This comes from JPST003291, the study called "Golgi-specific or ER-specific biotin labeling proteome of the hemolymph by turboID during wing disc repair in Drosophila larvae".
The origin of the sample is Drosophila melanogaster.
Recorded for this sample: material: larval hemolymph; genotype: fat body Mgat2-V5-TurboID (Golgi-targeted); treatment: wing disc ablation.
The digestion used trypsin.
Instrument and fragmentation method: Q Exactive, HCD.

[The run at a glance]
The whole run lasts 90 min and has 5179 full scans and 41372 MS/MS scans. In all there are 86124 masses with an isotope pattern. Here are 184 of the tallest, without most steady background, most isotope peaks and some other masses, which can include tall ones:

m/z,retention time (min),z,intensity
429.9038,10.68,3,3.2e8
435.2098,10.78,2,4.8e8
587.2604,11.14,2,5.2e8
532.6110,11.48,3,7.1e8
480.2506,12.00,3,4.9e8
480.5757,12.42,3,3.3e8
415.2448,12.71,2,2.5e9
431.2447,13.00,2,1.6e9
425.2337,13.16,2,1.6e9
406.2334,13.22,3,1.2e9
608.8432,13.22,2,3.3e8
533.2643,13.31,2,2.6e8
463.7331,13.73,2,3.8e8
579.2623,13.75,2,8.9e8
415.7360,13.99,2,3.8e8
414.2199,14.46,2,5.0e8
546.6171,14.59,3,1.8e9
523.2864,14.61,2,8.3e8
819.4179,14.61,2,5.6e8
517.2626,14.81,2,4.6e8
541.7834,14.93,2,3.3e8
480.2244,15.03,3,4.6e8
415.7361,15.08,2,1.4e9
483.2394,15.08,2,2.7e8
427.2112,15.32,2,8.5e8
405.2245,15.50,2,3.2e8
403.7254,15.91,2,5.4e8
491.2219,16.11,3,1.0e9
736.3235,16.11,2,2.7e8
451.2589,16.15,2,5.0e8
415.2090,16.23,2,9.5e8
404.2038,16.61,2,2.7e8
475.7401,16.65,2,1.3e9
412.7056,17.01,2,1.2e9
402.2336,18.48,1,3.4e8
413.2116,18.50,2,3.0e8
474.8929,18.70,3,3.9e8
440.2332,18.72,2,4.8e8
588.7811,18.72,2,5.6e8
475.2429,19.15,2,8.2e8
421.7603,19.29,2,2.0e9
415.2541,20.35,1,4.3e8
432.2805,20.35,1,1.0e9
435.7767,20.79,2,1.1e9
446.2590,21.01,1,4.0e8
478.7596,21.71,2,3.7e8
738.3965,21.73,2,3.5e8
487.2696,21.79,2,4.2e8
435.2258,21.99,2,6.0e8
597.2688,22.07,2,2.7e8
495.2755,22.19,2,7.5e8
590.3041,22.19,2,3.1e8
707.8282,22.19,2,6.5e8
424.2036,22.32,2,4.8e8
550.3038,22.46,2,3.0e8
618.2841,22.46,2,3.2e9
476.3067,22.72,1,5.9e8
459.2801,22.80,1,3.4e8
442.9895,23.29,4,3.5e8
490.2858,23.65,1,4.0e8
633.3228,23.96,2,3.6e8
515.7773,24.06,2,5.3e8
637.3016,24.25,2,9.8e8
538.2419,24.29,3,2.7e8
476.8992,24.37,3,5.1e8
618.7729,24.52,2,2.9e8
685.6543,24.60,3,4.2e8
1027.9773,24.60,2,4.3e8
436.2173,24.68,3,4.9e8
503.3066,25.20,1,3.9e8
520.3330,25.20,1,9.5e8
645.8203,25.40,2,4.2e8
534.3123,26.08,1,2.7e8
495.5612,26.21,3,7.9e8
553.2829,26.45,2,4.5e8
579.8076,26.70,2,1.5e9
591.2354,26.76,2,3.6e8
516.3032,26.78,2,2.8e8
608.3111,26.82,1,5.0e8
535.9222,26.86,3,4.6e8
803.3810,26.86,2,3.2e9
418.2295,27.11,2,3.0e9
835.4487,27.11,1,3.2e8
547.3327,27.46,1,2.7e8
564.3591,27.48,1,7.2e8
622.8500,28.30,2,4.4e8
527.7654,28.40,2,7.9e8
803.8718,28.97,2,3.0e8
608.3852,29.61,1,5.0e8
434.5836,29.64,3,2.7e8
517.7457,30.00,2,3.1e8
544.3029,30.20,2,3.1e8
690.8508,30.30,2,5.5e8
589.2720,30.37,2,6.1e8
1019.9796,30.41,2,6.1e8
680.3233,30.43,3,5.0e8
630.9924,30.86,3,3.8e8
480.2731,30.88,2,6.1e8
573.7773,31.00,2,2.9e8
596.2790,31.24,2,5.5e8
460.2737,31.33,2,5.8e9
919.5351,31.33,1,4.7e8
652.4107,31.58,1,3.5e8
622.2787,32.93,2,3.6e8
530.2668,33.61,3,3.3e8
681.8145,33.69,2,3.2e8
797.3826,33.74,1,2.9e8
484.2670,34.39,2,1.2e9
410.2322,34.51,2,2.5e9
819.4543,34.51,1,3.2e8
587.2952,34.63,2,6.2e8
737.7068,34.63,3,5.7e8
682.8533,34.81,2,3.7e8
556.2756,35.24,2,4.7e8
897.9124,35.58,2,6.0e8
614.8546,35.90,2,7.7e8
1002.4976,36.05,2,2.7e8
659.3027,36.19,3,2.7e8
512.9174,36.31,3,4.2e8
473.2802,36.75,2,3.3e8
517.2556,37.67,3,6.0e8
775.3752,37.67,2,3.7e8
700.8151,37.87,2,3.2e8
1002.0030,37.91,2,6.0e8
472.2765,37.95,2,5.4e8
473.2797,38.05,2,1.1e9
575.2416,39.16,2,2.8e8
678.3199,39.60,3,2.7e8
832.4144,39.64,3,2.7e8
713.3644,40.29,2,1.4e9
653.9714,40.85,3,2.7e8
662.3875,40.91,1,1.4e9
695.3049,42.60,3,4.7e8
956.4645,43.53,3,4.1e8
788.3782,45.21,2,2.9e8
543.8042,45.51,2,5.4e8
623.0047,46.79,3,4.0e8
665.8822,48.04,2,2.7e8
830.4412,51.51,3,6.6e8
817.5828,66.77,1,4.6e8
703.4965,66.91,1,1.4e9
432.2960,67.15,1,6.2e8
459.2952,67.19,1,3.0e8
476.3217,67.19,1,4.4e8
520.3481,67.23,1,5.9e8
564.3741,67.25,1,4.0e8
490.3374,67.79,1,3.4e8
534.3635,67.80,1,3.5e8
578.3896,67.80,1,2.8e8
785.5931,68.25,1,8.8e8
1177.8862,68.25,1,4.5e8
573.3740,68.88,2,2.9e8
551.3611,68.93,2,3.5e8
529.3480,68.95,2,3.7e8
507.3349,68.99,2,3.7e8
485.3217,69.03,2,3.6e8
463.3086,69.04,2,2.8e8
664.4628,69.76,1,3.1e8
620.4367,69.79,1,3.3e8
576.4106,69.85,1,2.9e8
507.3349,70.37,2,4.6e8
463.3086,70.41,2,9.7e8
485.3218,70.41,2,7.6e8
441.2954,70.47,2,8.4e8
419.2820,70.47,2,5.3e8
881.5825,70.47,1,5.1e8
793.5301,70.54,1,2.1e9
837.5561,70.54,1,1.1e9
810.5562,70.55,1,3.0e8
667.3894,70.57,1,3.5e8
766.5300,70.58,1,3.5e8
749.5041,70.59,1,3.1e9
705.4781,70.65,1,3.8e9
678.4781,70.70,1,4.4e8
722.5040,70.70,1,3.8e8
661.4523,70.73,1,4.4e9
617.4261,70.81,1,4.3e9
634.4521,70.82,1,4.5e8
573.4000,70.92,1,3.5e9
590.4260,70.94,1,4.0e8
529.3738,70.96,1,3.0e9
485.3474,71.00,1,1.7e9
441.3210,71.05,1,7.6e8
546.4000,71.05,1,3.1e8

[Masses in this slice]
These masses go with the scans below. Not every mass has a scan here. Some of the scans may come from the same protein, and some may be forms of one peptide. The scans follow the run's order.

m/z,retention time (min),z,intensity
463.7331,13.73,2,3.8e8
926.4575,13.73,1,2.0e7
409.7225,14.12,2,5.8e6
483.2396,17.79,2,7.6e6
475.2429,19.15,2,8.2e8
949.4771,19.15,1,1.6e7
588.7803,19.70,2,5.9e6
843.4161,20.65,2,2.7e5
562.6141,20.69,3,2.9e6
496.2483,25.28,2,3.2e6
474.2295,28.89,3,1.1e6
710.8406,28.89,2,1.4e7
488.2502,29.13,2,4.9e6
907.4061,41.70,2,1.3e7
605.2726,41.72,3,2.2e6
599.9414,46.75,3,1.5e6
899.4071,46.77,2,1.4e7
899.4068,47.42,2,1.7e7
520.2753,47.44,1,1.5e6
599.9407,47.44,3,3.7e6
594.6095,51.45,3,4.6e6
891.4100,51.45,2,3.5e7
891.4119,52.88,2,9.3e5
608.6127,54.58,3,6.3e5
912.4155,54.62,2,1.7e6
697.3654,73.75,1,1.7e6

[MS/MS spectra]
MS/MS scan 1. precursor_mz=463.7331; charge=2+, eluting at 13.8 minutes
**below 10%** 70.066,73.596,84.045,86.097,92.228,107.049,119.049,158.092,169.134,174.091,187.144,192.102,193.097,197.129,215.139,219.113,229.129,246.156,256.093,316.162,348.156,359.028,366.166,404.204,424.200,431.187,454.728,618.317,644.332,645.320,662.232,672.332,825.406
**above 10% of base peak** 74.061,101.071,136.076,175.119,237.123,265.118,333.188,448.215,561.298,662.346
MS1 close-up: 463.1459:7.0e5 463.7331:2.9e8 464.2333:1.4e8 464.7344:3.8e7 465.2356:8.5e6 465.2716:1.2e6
Interpreted peaks: y1 +R = 175.119, y2 +A = 246.156, y3 +S = 333.188, y4 +D = 448.215, y5 +I = 561.298, y6 +T = 662.346, y7 +Y = 825.406, b2 +TY = 265.118, b3 +T = 366.166, y1-NH3 = 158.092, y2-NH3 = 229.129, y3-NH3 = 316.162, y4-NH3 = 431.187, y6-H2O = 644.332, y6-NH3 = 645.320, y7-H2O++ = 404.204, b3-H2O = 348.156, a1 = 74.061, a2 = 237.123, p-H2O++ = 454.728, internal TI-CO = 187.144, internal TI-H2O = 197.129, internal TI = 215.139, imm(L/I) = 86.097, imm(Y) = 136.076
Top candidate: TYTIDSAR, almost certain, 99%

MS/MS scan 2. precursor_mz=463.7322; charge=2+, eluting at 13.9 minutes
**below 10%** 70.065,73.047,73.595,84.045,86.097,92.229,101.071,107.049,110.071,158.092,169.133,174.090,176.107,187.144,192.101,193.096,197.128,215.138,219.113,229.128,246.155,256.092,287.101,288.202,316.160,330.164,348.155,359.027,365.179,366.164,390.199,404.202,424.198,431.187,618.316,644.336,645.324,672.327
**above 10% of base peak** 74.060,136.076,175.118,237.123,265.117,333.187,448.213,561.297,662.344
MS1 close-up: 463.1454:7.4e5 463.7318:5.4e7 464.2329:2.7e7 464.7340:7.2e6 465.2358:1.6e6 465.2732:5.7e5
Same precursor as scan 1 and at about the same time. Recurring here: that scan's b2, b3, y1, y2, y3, y4, y5 and y6.
Interpreted peaks: y1 +R = 175.118, y2 +A = 246.155, y3 +S = 333.187, y4 +D = 448.213, y5 +I = 561.297, y6 +T = 662.344, b2 +TY = 265.117, b3 +T = 366.164, y1-NH3 = 158.092, y2-NH3 = 229.128, y3-NH3 = 316.160, y4-NH3 = 431.187, y6-H2O = 644.336, y6-NH3 = 645.324, y7-H2O++ = 404.202, b3-H2O = 348.155, a1 = 74.060, a2 = 237.123, internal TI-CO = 187.144, internal TI-H2O = 197.128, internal TI = 215.138, internal TID = 330.164, imm(L/I) = 86.097, imm(Y) = 136.076
Top candidate: TYTIDSAR, almost certain, 99%

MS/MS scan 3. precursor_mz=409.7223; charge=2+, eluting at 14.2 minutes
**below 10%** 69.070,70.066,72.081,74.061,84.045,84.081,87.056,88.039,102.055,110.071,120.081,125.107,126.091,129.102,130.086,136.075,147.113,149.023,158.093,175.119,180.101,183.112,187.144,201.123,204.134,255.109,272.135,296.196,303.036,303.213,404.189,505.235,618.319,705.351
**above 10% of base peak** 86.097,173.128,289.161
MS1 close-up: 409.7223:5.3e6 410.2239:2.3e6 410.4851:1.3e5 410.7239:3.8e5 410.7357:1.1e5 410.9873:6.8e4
Interpreted peaks: y1 +R = 175.119, y2 +N = 289.161, y3 +D = 404.189, y4 +T = 505.235, y5 +L = 618.319, y6 +S = 705.351, b2 +IS = 201.123, y1-NH3 = 158.093, y2-NH3 = 272.135, b2-H2O = 183.112, b3-H2O = 296.196, a2 = 173.128, imm(T) = 74.061, imm(L/I) = 86.097, imm(N) = 87.056, imm(D) = 88.039
Top candidate: ISLTDNR, almost certain, 99%

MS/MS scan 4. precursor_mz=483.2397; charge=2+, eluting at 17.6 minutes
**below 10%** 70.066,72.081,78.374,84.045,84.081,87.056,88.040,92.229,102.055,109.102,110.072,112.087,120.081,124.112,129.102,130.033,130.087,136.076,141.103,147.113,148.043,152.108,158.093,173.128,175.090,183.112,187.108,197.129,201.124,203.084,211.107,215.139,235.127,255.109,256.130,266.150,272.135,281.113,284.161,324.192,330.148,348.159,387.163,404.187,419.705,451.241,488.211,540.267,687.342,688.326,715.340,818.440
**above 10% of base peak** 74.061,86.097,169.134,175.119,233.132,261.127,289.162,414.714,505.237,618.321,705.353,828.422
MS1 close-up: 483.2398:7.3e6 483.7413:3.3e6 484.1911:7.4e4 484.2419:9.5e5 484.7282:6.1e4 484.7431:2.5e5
Against scan 3, the neutral mass is about 147.03 Da heavier. The peaks in common include that scan's y1, y2, y3, y4, y5 and y6. Shifted by that mass: that scan's b2 to 348.159 (b3 here).
Interpreted peaks: y1 +R = 175.119, y2 +N = 289.162, y3 +D = 404.187, y4 +T = 505.237, y5 +L = 618.321, y6 +S = 705.353, y7 +I = 818.440, b2 +M(+15.99)I = 261.127, b3 +S = 348.159, y1-NH3 = 158.093, y2-NH3 = 272.135, y3-NH3 = 387.163, y4-NH3 = 488.211, y6-H2O = 687.342, y6-NH3 = 688.326, b2-CH4SO = 197.129, b3-CH4SO = 284.161, b3-H2O = 330.148, a2 = 233.132, p-CH4SO++ = 451.241, internal IS-CO = 173.128, internal IS-H2O = 183.112, internal IS = 201.124, internal LT = 215.139, imm(T) = 74.061, imm(L/I) = 86.097, imm(N) = 87.056, imm(D) = 88.040, imm(R-NH3) = 112.087
Top candidate: M(+15.99)ISLTDNR, almost certain, 99%

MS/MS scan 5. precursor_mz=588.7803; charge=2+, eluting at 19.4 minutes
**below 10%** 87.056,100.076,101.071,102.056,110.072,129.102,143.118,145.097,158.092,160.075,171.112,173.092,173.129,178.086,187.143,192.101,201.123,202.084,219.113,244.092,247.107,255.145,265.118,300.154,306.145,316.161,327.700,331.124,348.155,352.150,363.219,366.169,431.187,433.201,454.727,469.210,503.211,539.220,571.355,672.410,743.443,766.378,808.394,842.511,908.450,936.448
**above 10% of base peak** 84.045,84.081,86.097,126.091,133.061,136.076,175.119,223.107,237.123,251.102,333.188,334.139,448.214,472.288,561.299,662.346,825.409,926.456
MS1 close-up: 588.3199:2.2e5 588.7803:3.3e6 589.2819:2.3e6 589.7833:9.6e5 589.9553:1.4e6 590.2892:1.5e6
Against scan 1, this peptide measures about 250.09 Da heavier. Recurring here: scan 1's y1, y3, y4, y5, y6 and y7.
Interpreted peaks: y1 +R = 175.119, y3 +SA = 333.188, y4 +D = 448.214, y5 +I = 561.299, y6 +T = 662.346, y7 +Y = 825.409, y8 +T = 926.456, b2 +SY = 251.102, b3 +T = 352.150, y1-NH3 = 158.092, y3-NH3 = 316.161, y4-NH3 = 431.187, y8-H2O = 908.450, y8-H2O++ = 454.727, b3-H2O = 334.139, a2 = 223.107, internal YT-CO = 237.123, internal YT-H2O = 247.107, internal YT = 265.118, internal TYT-H2O = 348.155, internal TYT = 366.169, imm(L/I) = 86.097, imm(Y) = 136.076
Top candidate: SYTYTIDSAR, almost certain, 99%

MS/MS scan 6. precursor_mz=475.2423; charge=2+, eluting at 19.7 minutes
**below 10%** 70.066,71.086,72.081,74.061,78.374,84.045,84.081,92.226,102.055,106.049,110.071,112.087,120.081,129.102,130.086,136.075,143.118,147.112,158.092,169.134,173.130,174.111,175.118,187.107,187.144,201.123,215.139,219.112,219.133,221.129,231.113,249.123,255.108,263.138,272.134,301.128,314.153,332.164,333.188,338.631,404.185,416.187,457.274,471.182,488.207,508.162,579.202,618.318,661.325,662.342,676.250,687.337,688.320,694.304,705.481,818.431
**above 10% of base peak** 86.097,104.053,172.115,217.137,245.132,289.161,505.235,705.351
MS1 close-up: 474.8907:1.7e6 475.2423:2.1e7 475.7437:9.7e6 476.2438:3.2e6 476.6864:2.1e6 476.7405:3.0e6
Relative to scan 4, this peptide measures about 15.99 Da lighter. The peaks in common include scan 4's y1, y2, y3, y4, y5, y6 and y7. Moved by the same mass: scan 4's b2 to 245.132, b3 to 332.164.
Interpreted peaks: y1 +R = 175.118, y2 +N = 289.161, y3 +D = 404.185, y4 +T = 505.235, y5 +L = 618.318, y6 +S = 705.351, y7 +I = 818.431, b2 +MI = 245.132, b3 +S = 332.164, b6 +LTD = 661.325, y1-NH3 = 158.092, y2-NH3 = 272.134, y4-NH3 = 488.207, y6-H2O = 687.337, y6-NH3 = 688.320, b3-H2O = 314.153, a2 = 217.137, internal IS-CO = 173.130, internal LT-CO = 187.144, internal IS = 201.123, internal LT = 215.139, imm(T) = 74.061, imm(L/I) = 86.097, imm(M) = 104.053, imm(R-NH3) = 112.087
Top candidate: MISLTDNR, almost certain, 99%

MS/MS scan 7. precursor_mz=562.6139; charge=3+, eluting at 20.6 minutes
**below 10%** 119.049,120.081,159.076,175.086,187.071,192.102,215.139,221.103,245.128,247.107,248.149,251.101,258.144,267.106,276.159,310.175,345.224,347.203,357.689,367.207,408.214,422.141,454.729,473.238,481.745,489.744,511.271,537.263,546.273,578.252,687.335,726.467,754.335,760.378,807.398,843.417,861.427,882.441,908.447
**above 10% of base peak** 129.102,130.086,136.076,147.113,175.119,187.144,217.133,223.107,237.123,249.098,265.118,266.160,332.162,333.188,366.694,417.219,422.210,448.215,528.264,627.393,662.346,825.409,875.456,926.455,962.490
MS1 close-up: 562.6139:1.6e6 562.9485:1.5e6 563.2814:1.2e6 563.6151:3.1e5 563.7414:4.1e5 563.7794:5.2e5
Relative to scan 5, this peptide measures about 509.27 Da heavier. Shared peaks include scan 5's y1, y3, y4, y6, y7 and y8. Shifted by that mass: scan 5's b2 to 760.378 (b6 here), b3 to 861.427 (b7 here).
Interpreted peaks: y1 +R = 175.119, y3 +SA = 333.188, y4 +D = 448.215, y6 +TI = 662.346, y7 +Y = 825.409, y8 +T = 926.455, b2 +HK = 266.160, b6 = 760.378, b7 +T = 861.427, y7-H2O = 807.398, y8-H2O = 908.447, y8-H2O++ = 454.729, b2-H2O = 248.149, b7-H2O = 843.417, b7-H2O++ = 422.210, internal SA = 159.076, internal TI-CO = 187.144, internal TI = 215.139, internal PF-CO = 217.133, internal SY-CO = 223.107, internal YT-CO = 237.123, internal PF = 245.128, internal YT-H2O = 247.107, internal SY = 251.101, internal YT = 265.118, internal PFS = 332.162, imm(F) = 120.081, imm(Y) = 136.076
Top candidate: HKPFSYTYTIDSAR, almost certain, 99%

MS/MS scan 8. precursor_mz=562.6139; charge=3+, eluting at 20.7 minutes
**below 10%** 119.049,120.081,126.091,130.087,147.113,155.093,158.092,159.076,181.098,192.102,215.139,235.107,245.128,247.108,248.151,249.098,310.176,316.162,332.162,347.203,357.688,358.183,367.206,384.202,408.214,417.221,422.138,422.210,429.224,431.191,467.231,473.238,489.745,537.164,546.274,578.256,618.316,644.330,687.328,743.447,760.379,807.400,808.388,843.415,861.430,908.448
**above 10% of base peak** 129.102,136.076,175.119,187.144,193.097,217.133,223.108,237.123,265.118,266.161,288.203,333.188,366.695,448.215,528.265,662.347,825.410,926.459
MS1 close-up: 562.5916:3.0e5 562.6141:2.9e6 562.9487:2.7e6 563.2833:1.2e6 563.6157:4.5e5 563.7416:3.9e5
The same precursor as scan 7 and at about the same time. Recurring here: scan 7's b6, b7, y1, y3, y4, y6, y7 and y8.
Interpreted peaks: y1 +R = 175.119, y3 +SA = 333.188, y4 +D = 448.215, y6 +TI = 662.347, y7 +Y = 825.410, y8 +T = 926.459, b2 +HK = 266.161, b6 = 760.379, b7 +T = 861.430, y1-NH3 = 158.092, y3-NH3 = 316.162, y4-NH3 = 431.191, y6-H2O = 644.330, y7-H2O = 807.400, y7-NH3 = 808.388, y8-H2O = 908.448, b2-H2O = 248.151, b7-H2O = 843.415, b7-H2O++ = 422.210, internal SA = 159.076, internal TI-CO = 187.144, internal TI = 215.139, internal PF-CO = 217.133, internal FS = 235.107, internal YT-CO = 237.123, internal PF = 245.128, internal YT-H2O = 247.108, internal YT = 265.118, internal PFS = 332.162, imm(F) = 120.081, imm(Y) = 136.076
Top candidate: HKPFSYTYTIDSAR, almost certain, 99%

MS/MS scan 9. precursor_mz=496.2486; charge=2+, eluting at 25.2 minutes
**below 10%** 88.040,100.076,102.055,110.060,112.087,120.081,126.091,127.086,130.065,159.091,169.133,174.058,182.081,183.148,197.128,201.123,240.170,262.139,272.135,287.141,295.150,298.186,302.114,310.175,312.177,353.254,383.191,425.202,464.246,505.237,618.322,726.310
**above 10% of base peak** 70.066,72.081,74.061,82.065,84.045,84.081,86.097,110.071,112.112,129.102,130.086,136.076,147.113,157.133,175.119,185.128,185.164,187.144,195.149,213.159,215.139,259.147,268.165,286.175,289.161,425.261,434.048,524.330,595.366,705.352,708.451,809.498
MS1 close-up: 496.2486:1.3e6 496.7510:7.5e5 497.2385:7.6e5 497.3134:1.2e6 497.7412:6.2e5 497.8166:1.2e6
Compared with scan 4, this peptide measures about 26.02 Da heavier. Shared peaks include scan 4's y1, y2, y4, y5 and y6. Moved by the same mass: that scan's b2 to 287.141.
Interpreted peaks: y1 +R = 175.119, y2 +N = 289.161, y4 +TD = 505.237, y5 +L = 618.322, y6 +S = 705.352, b1 +(+26.02)-M(+15.99) = 174.058, b2 +I = 287.141, y2-NH3 = 272.135, b3-CH4SO = 310.175, a2 = 259.147, p-CH4SO++ = 464.246, imm(T) = 74.061, imm(L/I) = 86.097, imm(D) = 88.040, imm(R-NH3) = 112.087
Top candidate: (+26.02)-M(+15.99)ISLTDNR, highly likely, 90%

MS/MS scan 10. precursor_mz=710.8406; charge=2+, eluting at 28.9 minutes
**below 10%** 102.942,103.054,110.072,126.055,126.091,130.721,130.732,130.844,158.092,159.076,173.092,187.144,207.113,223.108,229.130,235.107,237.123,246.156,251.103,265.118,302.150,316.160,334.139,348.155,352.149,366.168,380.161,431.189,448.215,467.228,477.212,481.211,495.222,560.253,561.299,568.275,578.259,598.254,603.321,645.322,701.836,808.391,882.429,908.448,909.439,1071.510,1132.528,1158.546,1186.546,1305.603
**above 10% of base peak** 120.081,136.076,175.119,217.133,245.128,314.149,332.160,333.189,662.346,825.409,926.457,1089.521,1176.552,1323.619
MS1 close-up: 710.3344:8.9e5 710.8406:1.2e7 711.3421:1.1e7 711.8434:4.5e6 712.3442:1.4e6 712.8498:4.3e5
Against scan 5, the neutral mass is about 244.12 Da heavier. Recurring here: that scan's y1, y3, y4, y5, y6, y7 and y8. Moved by the same mass: scan 5's b2 to 495.222 (b4 here).
Interpreted peaks: y1 +R = 175.119, y2 +A = 246.156, y3 +S = 333.189, y4 +D = 448.215, y5 +I = 561.299, y6 +T = 662.346, y7 +Y = 825.409, y8 +T = 926.457, y9 +Y = 1089.521, y10 +S = 1176.552, y11 +F = 1323.619, b2 +PF = 245.128, b3 +S = 332.160, b4 +Y = 495.222, y1-NH3 = 158.092, y2-NH3 = 229.130, y3-NH3 = 316.160, y4-NH3 = 431.189, y6-NH3 = 645.322, y7-NH3 = 808.391, y8-H2O = 908.448, y8-NH3 = 909.439, y9-H2O = 1071.510, y10-H2O = 1158.546, y11-H2O = 1305.603, b3-H2O = 314.149, b4-H2O = 477.212, b5-H2O = 578.259, a2 = 217.133, a4 = 467.228, p-H2O++ = 701.836, internal SA = 159.076, internal FS-CO = 207.113, internal SY-CO = 223.108, internal FS = 235.107, internal YT-CO = 237.123, internal SY = 251.103, internal YT = 265.118, internal SYT-H2O = 334.139, internal TYT-H2O = 348.155, internal SYT = 352.149, internal TYT = 366.168, imm(F) = 120.081, imm(Y) = 136.076
Top candidate: PFSYTYTIDSAR, almost certain, 99%

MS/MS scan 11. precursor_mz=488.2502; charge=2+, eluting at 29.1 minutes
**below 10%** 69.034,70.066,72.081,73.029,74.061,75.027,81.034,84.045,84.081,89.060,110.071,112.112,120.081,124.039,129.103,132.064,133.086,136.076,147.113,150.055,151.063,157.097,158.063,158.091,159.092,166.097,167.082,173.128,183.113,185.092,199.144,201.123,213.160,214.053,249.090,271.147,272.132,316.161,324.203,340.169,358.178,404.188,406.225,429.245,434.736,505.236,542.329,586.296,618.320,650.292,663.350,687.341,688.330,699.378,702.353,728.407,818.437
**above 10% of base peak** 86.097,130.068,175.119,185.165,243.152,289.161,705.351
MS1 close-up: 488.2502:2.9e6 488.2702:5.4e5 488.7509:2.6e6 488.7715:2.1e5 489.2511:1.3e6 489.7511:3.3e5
Compared with scan 9, this peptide measures about 16.00 Da lighter. Recurring here: that scan's y1, y2, y4, y5 and y6. Moved by the same mass: that scan's b1 to 158.063, b2 to 271.147.
Interpreted peaks: y1 +R = 175.119, y2 +N = 289.161, y3 +D = 404.188, y4 +T = 505.236, y5 +L = 618.320, y6 +S = 705.351, y7 +I = 818.437, b1 +(+26.02)-M = 158.063, b2 +I = 271.147, b3 +S = 358.178, b6 +LTD = 687.341, y1-NH3 = 158.091, y2-NH3 = 272.132, y6-NH3 = 688.330, b3-H2O = 340.169, a1 = 130.068, a2 = 243.152, internal IS-CO = 173.128, internal IS-H2O = 183.113, internal IS = 201.123, imm(T) = 74.061, imm(L/I) = 86.097
Top candidate: (+26.02)-MISLTDNR, highly likely, 85% or something else, less likely, 15%

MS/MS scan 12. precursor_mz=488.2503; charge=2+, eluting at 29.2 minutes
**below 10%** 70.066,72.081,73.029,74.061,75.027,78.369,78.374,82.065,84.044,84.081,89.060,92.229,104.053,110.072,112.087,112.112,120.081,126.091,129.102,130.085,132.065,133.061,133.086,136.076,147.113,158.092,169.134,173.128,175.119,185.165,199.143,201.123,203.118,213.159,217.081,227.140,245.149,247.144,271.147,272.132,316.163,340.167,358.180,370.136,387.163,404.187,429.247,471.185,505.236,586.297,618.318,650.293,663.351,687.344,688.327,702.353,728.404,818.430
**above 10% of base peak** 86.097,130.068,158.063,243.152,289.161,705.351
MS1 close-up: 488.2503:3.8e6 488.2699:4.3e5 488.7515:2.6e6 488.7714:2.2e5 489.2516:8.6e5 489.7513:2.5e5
Same precursor as scan 11 and at about the same time. The peaks in common include that scan's b6, y1, y2, y3, y4, y5, y6 and y7.
Interpreted peaks: y1 +R = 175.119, y2 +N = 289.161, y3 +D = 404.187, y4 +T = 505.236, y5 +L = 618.318, y6 +S = 705.351, y7 +I = 818.430, b1 +(+26.02)-M = 158.063, b2 +I = 271.147, b3 +S = 358.180, b6 +LTD = 687.344, y1-NH3 = 158.092, y2-NH3 = 272.132, y3-NH3 = 387.163, y6-NH3 = 688.327, b3-H2O = 340.167, a1 = 130.068, a2 = 243.152, internal IS-CO = 173.128, internal IS = 201.123, internal TD = 217.081, imm(T) = 74.061, imm(L/I) = 86.097, imm(M) = 104.053, imm(R-NH3) = 112.087
Top candidate: (+26.02)-MISLTDNR, highly likely, 90%

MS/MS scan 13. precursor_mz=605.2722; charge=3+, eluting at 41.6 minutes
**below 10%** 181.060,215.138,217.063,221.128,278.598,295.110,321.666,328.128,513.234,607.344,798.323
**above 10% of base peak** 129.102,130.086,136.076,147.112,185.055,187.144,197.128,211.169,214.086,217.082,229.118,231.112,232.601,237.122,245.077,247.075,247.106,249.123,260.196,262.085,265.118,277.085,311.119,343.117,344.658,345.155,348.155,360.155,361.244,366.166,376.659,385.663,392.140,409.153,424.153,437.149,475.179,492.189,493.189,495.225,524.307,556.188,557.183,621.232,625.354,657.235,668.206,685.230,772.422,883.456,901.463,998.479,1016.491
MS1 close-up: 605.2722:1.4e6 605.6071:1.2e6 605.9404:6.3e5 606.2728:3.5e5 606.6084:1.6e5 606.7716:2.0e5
Interpreted peaks: y1 +K = 147.112, y2 +L = 260.196, y3 +T = 361.244, y4 +Y = 524.307, y5 +T = 625.354, y6 +F = 772.422, y7 +E = 901.463, y8 +D = 1016.491, b2 +M(+15.99)N = 262.085, b3 +F = 409.153, b4 +M(+15.99) = 556.188, b5 +E = 685.230, y1-H2O = 129.102, y1-NH3 = 130.086, y5-H2O = 607.344, y7-H2O = 883.456, y8-H2O = 998.479, b3-CH4SO = 345.155, b4-CH4SO = 492.189, b5-CH4SO = 621.232, b5-NH3 = 668.206, a5 = 657.235, internal TL-CO = 187.144, internal TL-H2O = 197.128, internal TL = 215.138, internal DE-CO = 217.082, internal FT-CO = 221.128, internal ID = 229.118, internal FT-H2O = 231.112, internal TY-CO = 237.122, internal DE = 245.077, internal TY-H2O = 247.106, internal FT = 249.123, internal TY = 265.118, internal M(+15.99)E = 277.085, internal FM(+15.99) = 295.110, internal TYT-H2O = 348.155, internal TYT = 366.166, internal FM(+15.99)E = 424.153, internal DEFT = 493.189, internal FTYT = 513.234, imm(Y) = 136.076
Top candidate: M(+15.99)NFM(+15.99)EIDEFTYTLK, almost certain, 99%

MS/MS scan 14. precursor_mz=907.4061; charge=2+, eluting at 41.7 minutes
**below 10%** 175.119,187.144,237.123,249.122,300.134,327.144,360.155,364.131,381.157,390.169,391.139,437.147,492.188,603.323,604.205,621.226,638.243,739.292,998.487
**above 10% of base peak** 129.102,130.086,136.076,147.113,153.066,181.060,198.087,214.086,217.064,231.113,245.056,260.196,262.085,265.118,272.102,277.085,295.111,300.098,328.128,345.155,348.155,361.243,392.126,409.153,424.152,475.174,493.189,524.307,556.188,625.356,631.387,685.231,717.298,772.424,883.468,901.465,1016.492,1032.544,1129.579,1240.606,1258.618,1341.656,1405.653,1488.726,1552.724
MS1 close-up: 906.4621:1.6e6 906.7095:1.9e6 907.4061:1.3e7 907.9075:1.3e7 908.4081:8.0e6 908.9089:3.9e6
Same neutral mass as scan 13, at another charge and at about the same time. The peaks in common include scan 13's y1, y2, y3, y4, y5, y6, y7 and y8.
Interpreted peaks: y1 +K = 147.113, y2 +L = 260.196, y3 +T = 361.243, y4 +Y = 524.307, y5 +T = 625.356, y6 +F = 772.424, y7 +E = 901.465, y8 +D = 1016.492, y9 +I = 1129.579, y10 +E = 1258.618, y11 +M(+15.99) = 1405.653, y12 +F = 1552.724, b2 +M(+15.99)N = 262.085, b3 +F = 409.153, b4 +M(+15.99) = 556.188, b5 +E = 685.231, y1-H2O = 129.102, y1-NH3 = 130.086, y8-H2O = 998.487, y10-H2O = 1240.606, y11-CH4SO = 1341.656, y12-CH4SO = 1488.726, b2-CH4SO = 198.087, b2-NH3 = 245.056, b3-CH4SO = 345.155, b3-H2O = 391.139, b3-NH3 = 392.126, b4-CH4SO = 492.188, a3 = 381.157, internal FT-H2O = 231.113, internal TY-CO = 237.123, internal FT = 249.122, internal TY = 265.118, internal M(+15.99)E = 277.085, internal FM(+15.99) = 295.111, internal M(+15.99)EI = 390.169, internal FM(+15.99)E = 424.152, internal DEFT = 493.189, imm(Y) = 136.076
Top candidate: M(+15.99)NFM(+15.99)EIDEFTYTLK, almost certain, 99%

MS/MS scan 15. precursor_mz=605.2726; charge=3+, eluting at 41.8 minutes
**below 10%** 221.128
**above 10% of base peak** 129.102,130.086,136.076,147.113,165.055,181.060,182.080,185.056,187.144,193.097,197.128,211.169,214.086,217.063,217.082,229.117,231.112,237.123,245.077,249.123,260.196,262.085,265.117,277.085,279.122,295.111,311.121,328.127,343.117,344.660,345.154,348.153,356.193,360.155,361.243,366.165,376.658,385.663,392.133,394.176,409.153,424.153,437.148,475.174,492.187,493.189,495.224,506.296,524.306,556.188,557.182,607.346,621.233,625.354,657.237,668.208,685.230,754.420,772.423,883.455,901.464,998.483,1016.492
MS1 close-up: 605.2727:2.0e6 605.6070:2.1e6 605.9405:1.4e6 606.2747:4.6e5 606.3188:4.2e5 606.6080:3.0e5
The same precursor as scan 13 and at about the same time. Recurring here: that scan's y1, y2, y3, y4, y5, y6, y7 and y8.
Interpreted peaks: y1 +K = 147.113, y2 +L = 260.196, y3 +T = 361.243, y4 +Y = 524.306, y5 +T = 625.354, y6 +F = 772.423, y7 +E = 901.464, y8 +D = 1016.492, b2 +M(+15.99)N = 262.085, b3 +F = 409.153, b4 +M(+15.99) = 556.188, b5 +E = 685.230, y1-H2O = 129.102, y1-NH3 = 130.086, y4-H2O = 506.296, y5-H2O = 607.346, y7-H2O = 883.455, y8-H2O = 998.483, b3-CH4SO = 345.154, b4-CH4SO = 492.187, b5-CH4SO = 621.233, b5-NH3 = 668.208, a5 = 657.237, internal DE-CO = 217.082, internal FT-CO = 221.128, internal ID = 229.117, internal FT-H2O = 231.112, internal TY-CO = 237.123, internal DE = 245.077, internal FT = 249.123, internal TY = 265.117, internal M(+15.99)E = 277.085, internal FM(+15.99) = 295.111, internal TYT-H2O = 348.153, internal TYT = 366.165, internal FM(+15.99)E = 424.153, internal DEFT = 493.189, imm(Y) = 136.076
Top candidate: M(+15.99)NFM(+15.99)EIDEFTYTLK, almost certain, 99%

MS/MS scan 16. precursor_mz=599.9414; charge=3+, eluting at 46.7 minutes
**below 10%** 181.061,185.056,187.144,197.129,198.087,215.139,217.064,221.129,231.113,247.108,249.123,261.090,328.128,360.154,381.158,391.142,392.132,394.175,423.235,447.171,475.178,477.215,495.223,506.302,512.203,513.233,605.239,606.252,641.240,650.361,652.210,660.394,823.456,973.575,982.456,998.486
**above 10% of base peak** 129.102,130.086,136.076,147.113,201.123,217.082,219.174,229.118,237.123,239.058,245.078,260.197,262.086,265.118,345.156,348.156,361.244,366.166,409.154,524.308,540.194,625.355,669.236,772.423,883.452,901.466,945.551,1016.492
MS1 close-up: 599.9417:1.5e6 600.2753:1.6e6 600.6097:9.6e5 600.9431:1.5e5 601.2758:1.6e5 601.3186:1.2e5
Compared with scan 13, this peptide measures about 15.99 Da lighter. Shared peaks include that scan's y1, y2, y3, y4, y5, y6, y7 and y8. Shifted by that mass: that scan's b4 to 540.194, b5 to 669.236.
Interpreted peaks: y1 +K = 147.113, y2 +L = 260.197, y3 +T = 361.244, y4 +Y = 524.308, y5 +T = 625.355, y6 +F = 772.423, y7 +E = 901.466, y8 +D = 1016.492, b2 +M(+15.99)N = 262.086, b3 +F = 409.154, b4 +M = 540.194, b5 +E = 669.236, y1-H2O = 129.102, y1-NH3 = 130.086, y4-H2O = 506.302, y7-H2O = 883.452, y8-H2O = 998.486, b2-CH4SO = 198.087, b3-CH4SO = 345.156, b3-H2O = 391.142, b5-CH4SO = 605.239, b5-NH3 = 652.210, a3 = 381.158, a5 = 641.240, internal TL-CO = 187.144, internal TL-H2O = 197.129, internal ID-CO = 201.123, internal TL = 215.139, internal DE-CO = 217.082, internal FT-CO = 221.129, internal ID = 229.118, internal FT-H2O = 231.113, internal TY-CO = 237.123, internal DE = 245.078, internal TY-H2O = 247.108, internal FT = 249.123, internal ME = 261.090, internal TY = 265.118, internal TYT-H2O = 348.156, internal TYT = 366.166, internal FTYT = 513.233, imm(Y) = 136.076
Top candidate: M(+15.99)NFMEIDEFTYTLK, almost certain, 99%

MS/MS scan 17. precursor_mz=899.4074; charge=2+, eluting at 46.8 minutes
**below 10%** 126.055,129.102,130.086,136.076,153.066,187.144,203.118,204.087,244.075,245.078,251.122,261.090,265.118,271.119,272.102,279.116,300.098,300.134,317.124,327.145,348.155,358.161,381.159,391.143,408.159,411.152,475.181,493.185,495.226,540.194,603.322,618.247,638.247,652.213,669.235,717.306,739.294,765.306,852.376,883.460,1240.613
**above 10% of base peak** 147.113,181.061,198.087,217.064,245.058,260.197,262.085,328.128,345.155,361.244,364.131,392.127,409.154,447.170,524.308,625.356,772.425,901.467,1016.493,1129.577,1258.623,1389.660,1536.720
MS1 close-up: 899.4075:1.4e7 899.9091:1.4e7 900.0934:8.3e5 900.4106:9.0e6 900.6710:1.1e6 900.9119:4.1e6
Same neutral mass as scan 16, in a different charge state and at about the same time. Shared peaks include that scan's y1, y2, y3, y4, y5, y6, y7 and y8.
Interpreted peaks: y1 +K = 147.113, y2 +L = 260.197, y3 +T = 361.244, y4 +Y = 524.308, y5 +T = 625.356, y6 +F = 772.425, y7 +E = 901.467, y8 +D = 1016.493, y9 +I = 1129.577, y10 +E = 1258.623, y11 +M = 1389.660, y12 +F = 1536.720, b2 +M(+15.99)N = 262.085, b3 +F = 409.154, b4 +M = 540.194, b5 +E = 669.235, y1-H2O = 129.102, y1-NH3 = 130.086, y7-H2O = 883.460, y10-H2O = 1240.613, b2-CH4SO = 198.087, b2-H2O = 244.075, b2-NH3 = 245.058, b3-CH4SO = 345.155, b3-H2O = 391.143, b3-NH3 = 392.127, b5-NH3 = 652.213, a3 = 381.159, internal DE = 245.078, internal FM-CO = 251.122, internal ME = 261.090, internal TY = 265.118, internal FM = 279.116, internal EID = 358.161, internal FME = 408.159, imm(Y) = 136.076
Top candidate: M(+15.99)NFMEIDEFTYTLK, almost certain, 99%

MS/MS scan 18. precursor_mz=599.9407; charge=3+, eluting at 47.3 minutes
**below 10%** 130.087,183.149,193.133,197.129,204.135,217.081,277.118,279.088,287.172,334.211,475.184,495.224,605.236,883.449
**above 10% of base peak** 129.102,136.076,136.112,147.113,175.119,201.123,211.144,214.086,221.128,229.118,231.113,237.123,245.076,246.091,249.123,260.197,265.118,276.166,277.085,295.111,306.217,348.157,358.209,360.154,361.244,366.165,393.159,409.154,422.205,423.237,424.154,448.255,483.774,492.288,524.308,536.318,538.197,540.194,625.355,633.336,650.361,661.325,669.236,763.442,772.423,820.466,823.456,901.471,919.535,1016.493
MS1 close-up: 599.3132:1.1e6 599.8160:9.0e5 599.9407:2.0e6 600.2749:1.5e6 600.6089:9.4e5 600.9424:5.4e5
Same neutral mass as scan 17, at another charge and at about the same time. A modification may sit on another residue here, which would move the fragments between the two sites. Recurring here: scan 17's y1, y2, y3, y4, y5, y6, y7 and y8.
Interpreted peaks: y1 +K = 147.113, y2 +L = 260.197, y3 +T = 361.244, y4 +Y = 524.308, y5 +T = 625.355, y6 +F = 772.423, y7 +E = 901.471, y8 +D = 1016.493, b2 +MN = 246.091, b3 +F = 393.159, b4 +M(+15.99) = 540.194, b5 +E = 669.236, y1-H2O = 129.102, y1-NH3 = 130.087, y7-H2O = 883.449, b5-CH4SO = 605.236, internal TYT-H2O = 348.157, internal TYT = 366.165, internal NFM(+15.99) = 409.154, internal FM(+15.99)E = 424.154, internal NFM(+15.99)E = 538.197, imm(Y) = 136.076
Top candidate: MNFM(+15.99)EIDEFTYTLK, highly likely, 95%

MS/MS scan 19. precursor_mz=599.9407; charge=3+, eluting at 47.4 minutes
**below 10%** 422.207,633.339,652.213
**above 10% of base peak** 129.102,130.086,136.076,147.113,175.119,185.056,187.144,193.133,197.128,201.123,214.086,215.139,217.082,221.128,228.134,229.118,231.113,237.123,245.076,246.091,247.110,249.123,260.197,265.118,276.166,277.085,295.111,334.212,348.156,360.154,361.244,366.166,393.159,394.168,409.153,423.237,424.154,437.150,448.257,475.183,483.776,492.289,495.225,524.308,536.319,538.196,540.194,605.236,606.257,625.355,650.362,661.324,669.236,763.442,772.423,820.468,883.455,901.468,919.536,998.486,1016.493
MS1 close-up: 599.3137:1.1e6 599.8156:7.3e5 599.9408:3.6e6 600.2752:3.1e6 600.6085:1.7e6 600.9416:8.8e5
Same precursor as scan 18 and at about the same time. Recurring here: that scan's y1, y2, y3, y4, y5, y6, y7 and y8.
Interpreted peaks: y1 +K = 147.113, y2 +L = 260.197, y3 +T = 361.244, y4 +Y = 524.308, y5 +T = 625.355, y6 +F = 772.423, y7 +E = 901.468, y8 +D = 1016.493, b2 +MN = 246.091, b3 +F = 393.159, b4 +M(+15.99) = 540.194, b5 +E = 669.236, y1-H2O = 129.102, y1-NH3 = 130.086, y7-H2O = 883.455, y8-H2O = 998.486, b5-CH4SO = 605.236, b5-NH3 = 652.213, internal TYT-H2O = 348.156, internal TYT = 366.166, internal NFM(+15.99) = 409.153, internal FM(+15.99)E = 424.154, internal NFM(+15.99)E = 538.196, imm(Y) = 136.076
Top candidate: MNFM(+15.99)EIDEFTYTLK, highly likely, 95%

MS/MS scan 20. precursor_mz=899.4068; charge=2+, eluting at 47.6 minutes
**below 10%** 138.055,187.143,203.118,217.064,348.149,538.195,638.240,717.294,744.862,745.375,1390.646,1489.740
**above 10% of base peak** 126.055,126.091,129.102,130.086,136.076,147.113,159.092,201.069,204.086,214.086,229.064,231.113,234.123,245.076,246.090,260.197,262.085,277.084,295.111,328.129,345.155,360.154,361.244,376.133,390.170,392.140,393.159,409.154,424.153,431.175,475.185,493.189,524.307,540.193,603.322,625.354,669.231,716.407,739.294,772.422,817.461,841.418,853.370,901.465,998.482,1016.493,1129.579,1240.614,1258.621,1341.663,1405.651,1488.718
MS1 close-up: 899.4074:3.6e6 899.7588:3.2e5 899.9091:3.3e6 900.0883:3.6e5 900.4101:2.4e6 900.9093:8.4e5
Same precursor as scan 17. A modification may sit on another residue here, which would move the fragments between the two sites. Recurring here: that scan's y3, y4, y5, y6, y7, y8, y9 and y10.
Interpreted peaks: y1 +K = 147.113, y2 +L = 260.197, y3 +T = 361.244, y4 +Y = 524.307, y5 +T = 625.354, y6 +F = 772.422, y7 +E = 901.465, y8 +D = 1016.493, y9 +I = 1129.579, y10 +E = 1258.621, y11 +M(+15.99) = 1405.651, b2 +MN = 246.090, b3 +F = 393.159, b4 +M(+15.99) = 540.193, b5 +E = 669.231, y1-H2O = 129.102, y1-NH3 = 130.086, y8-H2O = 998.482, y10-H2O = 1240.614, y11-CH4SO = 1341.663, y12-CH4SO = 1488.718, b2-NH3 = 229.064, b3-NH3 = 376.133, internal DE = 245.076, internal M(+15.99)E = 277.084, internal FM(+15.99) = 295.111, internal M(+15.99)EI = 390.170, internal NFM(+15.99) = 409.154, internal FM(+15.99)E = 424.153, internal DEFT = 493.189, internal NFM(+15.99)E = 538.195, imm(Y) = 136.076
Top candidate: MNFM(+15.99)EIDEFTYTLK, almost certain, 99%

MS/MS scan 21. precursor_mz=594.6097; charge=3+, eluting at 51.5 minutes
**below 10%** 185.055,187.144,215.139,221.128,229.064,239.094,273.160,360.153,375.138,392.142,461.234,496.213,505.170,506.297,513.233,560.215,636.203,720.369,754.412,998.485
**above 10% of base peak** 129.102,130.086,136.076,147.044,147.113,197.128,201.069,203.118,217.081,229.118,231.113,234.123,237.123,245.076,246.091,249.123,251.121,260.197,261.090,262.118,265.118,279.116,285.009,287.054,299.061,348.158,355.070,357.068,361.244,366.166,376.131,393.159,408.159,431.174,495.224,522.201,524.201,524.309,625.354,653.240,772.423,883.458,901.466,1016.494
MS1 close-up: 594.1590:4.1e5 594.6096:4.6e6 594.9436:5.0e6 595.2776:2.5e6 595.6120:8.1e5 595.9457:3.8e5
Relative to scan 20, this peptide measures about 15.99 Da lighter. Shared peaks include that scan's y1, y2, y3, y4, y5, y6, y7 and y8. Moved by the same mass: scan 20's b4 to 524.201, b5 to 653.240.
Interpreted peaks: y1 +K = 147.113, y2 +L = 260.197, y3 +T = 361.244, y4 +Y = 524.309, y5 +T = 625.354, y6 +F = 772.423, y7 +E = 901.466, y8 +D = 1016.494, b2 +MN = 246.091, b3 +F = 393.159, b4 +M = 524.201, b5 +E = 653.240, y1-H2O = 129.102, y1-NH3 = 130.086, y4-H2O = 506.297, y6-H2O = 754.412, y7-H2O = 883.458, y8-H2O = 998.485, b2-NH3 = 229.064, b3-NH3 = 376.131, internal TL-CO = 187.144, internal TL-H2O = 197.128, internal TL = 215.139, internal DE-CO = 217.081, internal FT-CO = 221.128, internal ID = 229.118, internal FT-H2O = 231.113, internal NF-CO = 234.123, internal TY-CO = 237.123, internal DE = 245.076, internal FT = 249.123, internal FM-CO = 251.121, internal ME = 261.090, internal NF = 262.118, internal TY = 265.118, internal FM = 279.116, internal TYT-H2O = 348.158, internal TYT = 366.166, internal DEF = 392.142, internal FME = 408.159, internal FTYT = 513.233, internal NFME = 522.201, imm(Y) = 136.076
Top candidate: MNFMEIDEFTYTLK, almost certain, 99%

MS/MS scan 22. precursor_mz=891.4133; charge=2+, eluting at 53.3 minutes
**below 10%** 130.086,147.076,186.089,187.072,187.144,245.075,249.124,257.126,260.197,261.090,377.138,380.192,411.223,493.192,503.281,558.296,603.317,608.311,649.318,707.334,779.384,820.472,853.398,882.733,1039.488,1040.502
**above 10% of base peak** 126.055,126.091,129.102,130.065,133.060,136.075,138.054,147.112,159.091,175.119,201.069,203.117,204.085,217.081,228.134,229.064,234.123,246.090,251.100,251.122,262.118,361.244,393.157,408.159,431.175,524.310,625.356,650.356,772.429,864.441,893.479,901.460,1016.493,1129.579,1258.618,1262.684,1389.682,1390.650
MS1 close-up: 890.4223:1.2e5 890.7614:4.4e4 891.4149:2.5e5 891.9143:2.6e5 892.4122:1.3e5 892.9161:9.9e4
The same neutral mass as scan 21, in a different charge state, but 2 min later. Recurring here: scan 21's y1, y2, y3, y4, y5, y6, y7 and y8.
Interpreted peaks: y1 +K = 147.112, y2 +L = 260.197, y3 +T = 361.244, y4 +Y = 524.310, y5 +T = 625.356, y6 +F = 772.429, y7 +E = 901.460, y8 +D = 1016.493, y9 +I = 1129.579, y10 +E = 1258.618, b2 +MN = 246.090, b3 +F = 393.157, y1-H2O = 129.102, y1-NH3 = 130.086, b2-NH3 = 229.064, internal DE-CO = 217.081, internal NF-CO = 234.123, internal DE = 245.075, internal FT = 249.124, internal ME = 261.090, internal NF = 262.118, internal FME = 408.159, internal DEFT = 493.192, imm(Y) = 136.075
Top candidate: MNFMEIDEFTYTLK, almost certain, 99%

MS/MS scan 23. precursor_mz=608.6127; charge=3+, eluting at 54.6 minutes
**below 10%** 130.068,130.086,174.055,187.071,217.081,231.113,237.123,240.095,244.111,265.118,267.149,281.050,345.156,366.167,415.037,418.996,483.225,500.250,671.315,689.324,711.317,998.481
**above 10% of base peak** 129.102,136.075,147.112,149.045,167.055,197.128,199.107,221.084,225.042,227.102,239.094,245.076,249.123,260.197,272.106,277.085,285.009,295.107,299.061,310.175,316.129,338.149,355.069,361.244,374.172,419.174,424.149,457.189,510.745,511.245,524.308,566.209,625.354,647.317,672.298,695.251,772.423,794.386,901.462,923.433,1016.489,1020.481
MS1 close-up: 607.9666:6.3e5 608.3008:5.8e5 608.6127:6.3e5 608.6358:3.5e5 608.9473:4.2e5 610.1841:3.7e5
Relative to scan 14, the neutral mass is about 10.02 Da heavier. The peaks in common include scan 14's y1, y2, y3, y4, y5, y6, y7 and y8. Shifted by that mass: scan 14's b2 to 272.106, b3 to 419.174, b4 to 566.209, b5 to 695.251.
Interpreted peaks: y1 +K = 147.112, y2 +L = 260.197, y3 +T = 361.244, y4 +Y = 524.308, y5 +T = 625.354, y6 +F = 772.423, y7 +E = 901.462, y8 +D = 1016.489, b2 +(+26.02)-MN = 272.106, b3 +F = 419.174, b4 +M(+15.99) = 566.209, b5 +E = 695.251, y1-H2O = 129.102, y1-NH3 = 130.086, y8-H2O = 998.481, a1 = 130.068, a2 = 244.111, internal TYT = 366.167, internal FM(+15.99)E = 424.149, imm(Y) = 136.075
Top candidate: (+26.02)-MNFM(+15.99)EIDEFTYTLK, highly likely, 90%

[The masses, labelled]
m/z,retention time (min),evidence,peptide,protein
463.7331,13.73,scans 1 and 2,TYTIDSAR,Lsp1alpha
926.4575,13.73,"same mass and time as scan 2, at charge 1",TYTIDSAR,Lsp1alpha
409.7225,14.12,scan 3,ISLTDNR,Lsp1alpha
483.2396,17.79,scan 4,M(+15.99)ISLTDNR,Lsp1alpha
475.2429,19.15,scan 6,MISLTDNR,Lsp1alpha
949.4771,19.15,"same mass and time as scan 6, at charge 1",MISLTDNR,Lsp1alpha
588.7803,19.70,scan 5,SYTYTIDSAR,Lsp1alpha
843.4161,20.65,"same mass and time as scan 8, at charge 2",HKPFSYTYTIDSAR,Lsp1alpha
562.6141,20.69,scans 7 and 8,HKPFSYTYTIDSAR,Lsp1alpha
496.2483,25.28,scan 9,(+26.02)-M(+15.99)ISLTDNR,Lsp1alpha
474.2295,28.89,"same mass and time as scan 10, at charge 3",PFSYTYTIDSAR,Lsp1alpha
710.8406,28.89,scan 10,PFSYTYTIDSAR,Lsp1alpha
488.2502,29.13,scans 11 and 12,(+26.02)-MISLTDNR,Lsp1alpha
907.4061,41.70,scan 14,M(+15.99)NFM(+15.99)EIDEFTYTLK,Lsp1alpha
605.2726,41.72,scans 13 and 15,M(+15.99)NFM(+15.99)EIDEFTYTLK,Lsp1alpha
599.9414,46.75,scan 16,M(+15.99)NFMEIDEFTYTLK,Lsp1alpha
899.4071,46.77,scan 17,M(+15.99)NFMEIDEFTYTLK,Lsp1alpha
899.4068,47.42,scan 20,MNFM(+15.99)EIDEFTYTLK,Lsp1alpha
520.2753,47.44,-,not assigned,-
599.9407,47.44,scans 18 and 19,MNFM(+15.99)EIDEFTYTLK,Lsp1alpha
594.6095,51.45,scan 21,MNFMEIDEFTYTLK,Lsp1alpha
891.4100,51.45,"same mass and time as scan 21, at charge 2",MNFMEIDEFTYTLK,Lsp1alpha
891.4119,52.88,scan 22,MNFMEIDEFTYTLK,Lsp1alpha
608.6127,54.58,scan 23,(+26.02)-MNFM(+15.99)EIDEFTYTLK,Lsp1alpha
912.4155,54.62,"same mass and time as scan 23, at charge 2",(+26.02)-MNFM(+15.99)EIDEFTYTLK,Lsp1alpha
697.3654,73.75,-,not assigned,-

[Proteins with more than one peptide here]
- Scans 1, 2, 3, 4, 5, 6, 7, 8, 9, 10, 11, 12, 13, 14, 15, 16, 17, 18, 19, 20, 21, 22 and 23: 7 peptides of Larval serum protein 1 alpha chain (Lsp1alpha, P11995). These scans cover residues 594-607 and 627-648 of its 816 residues.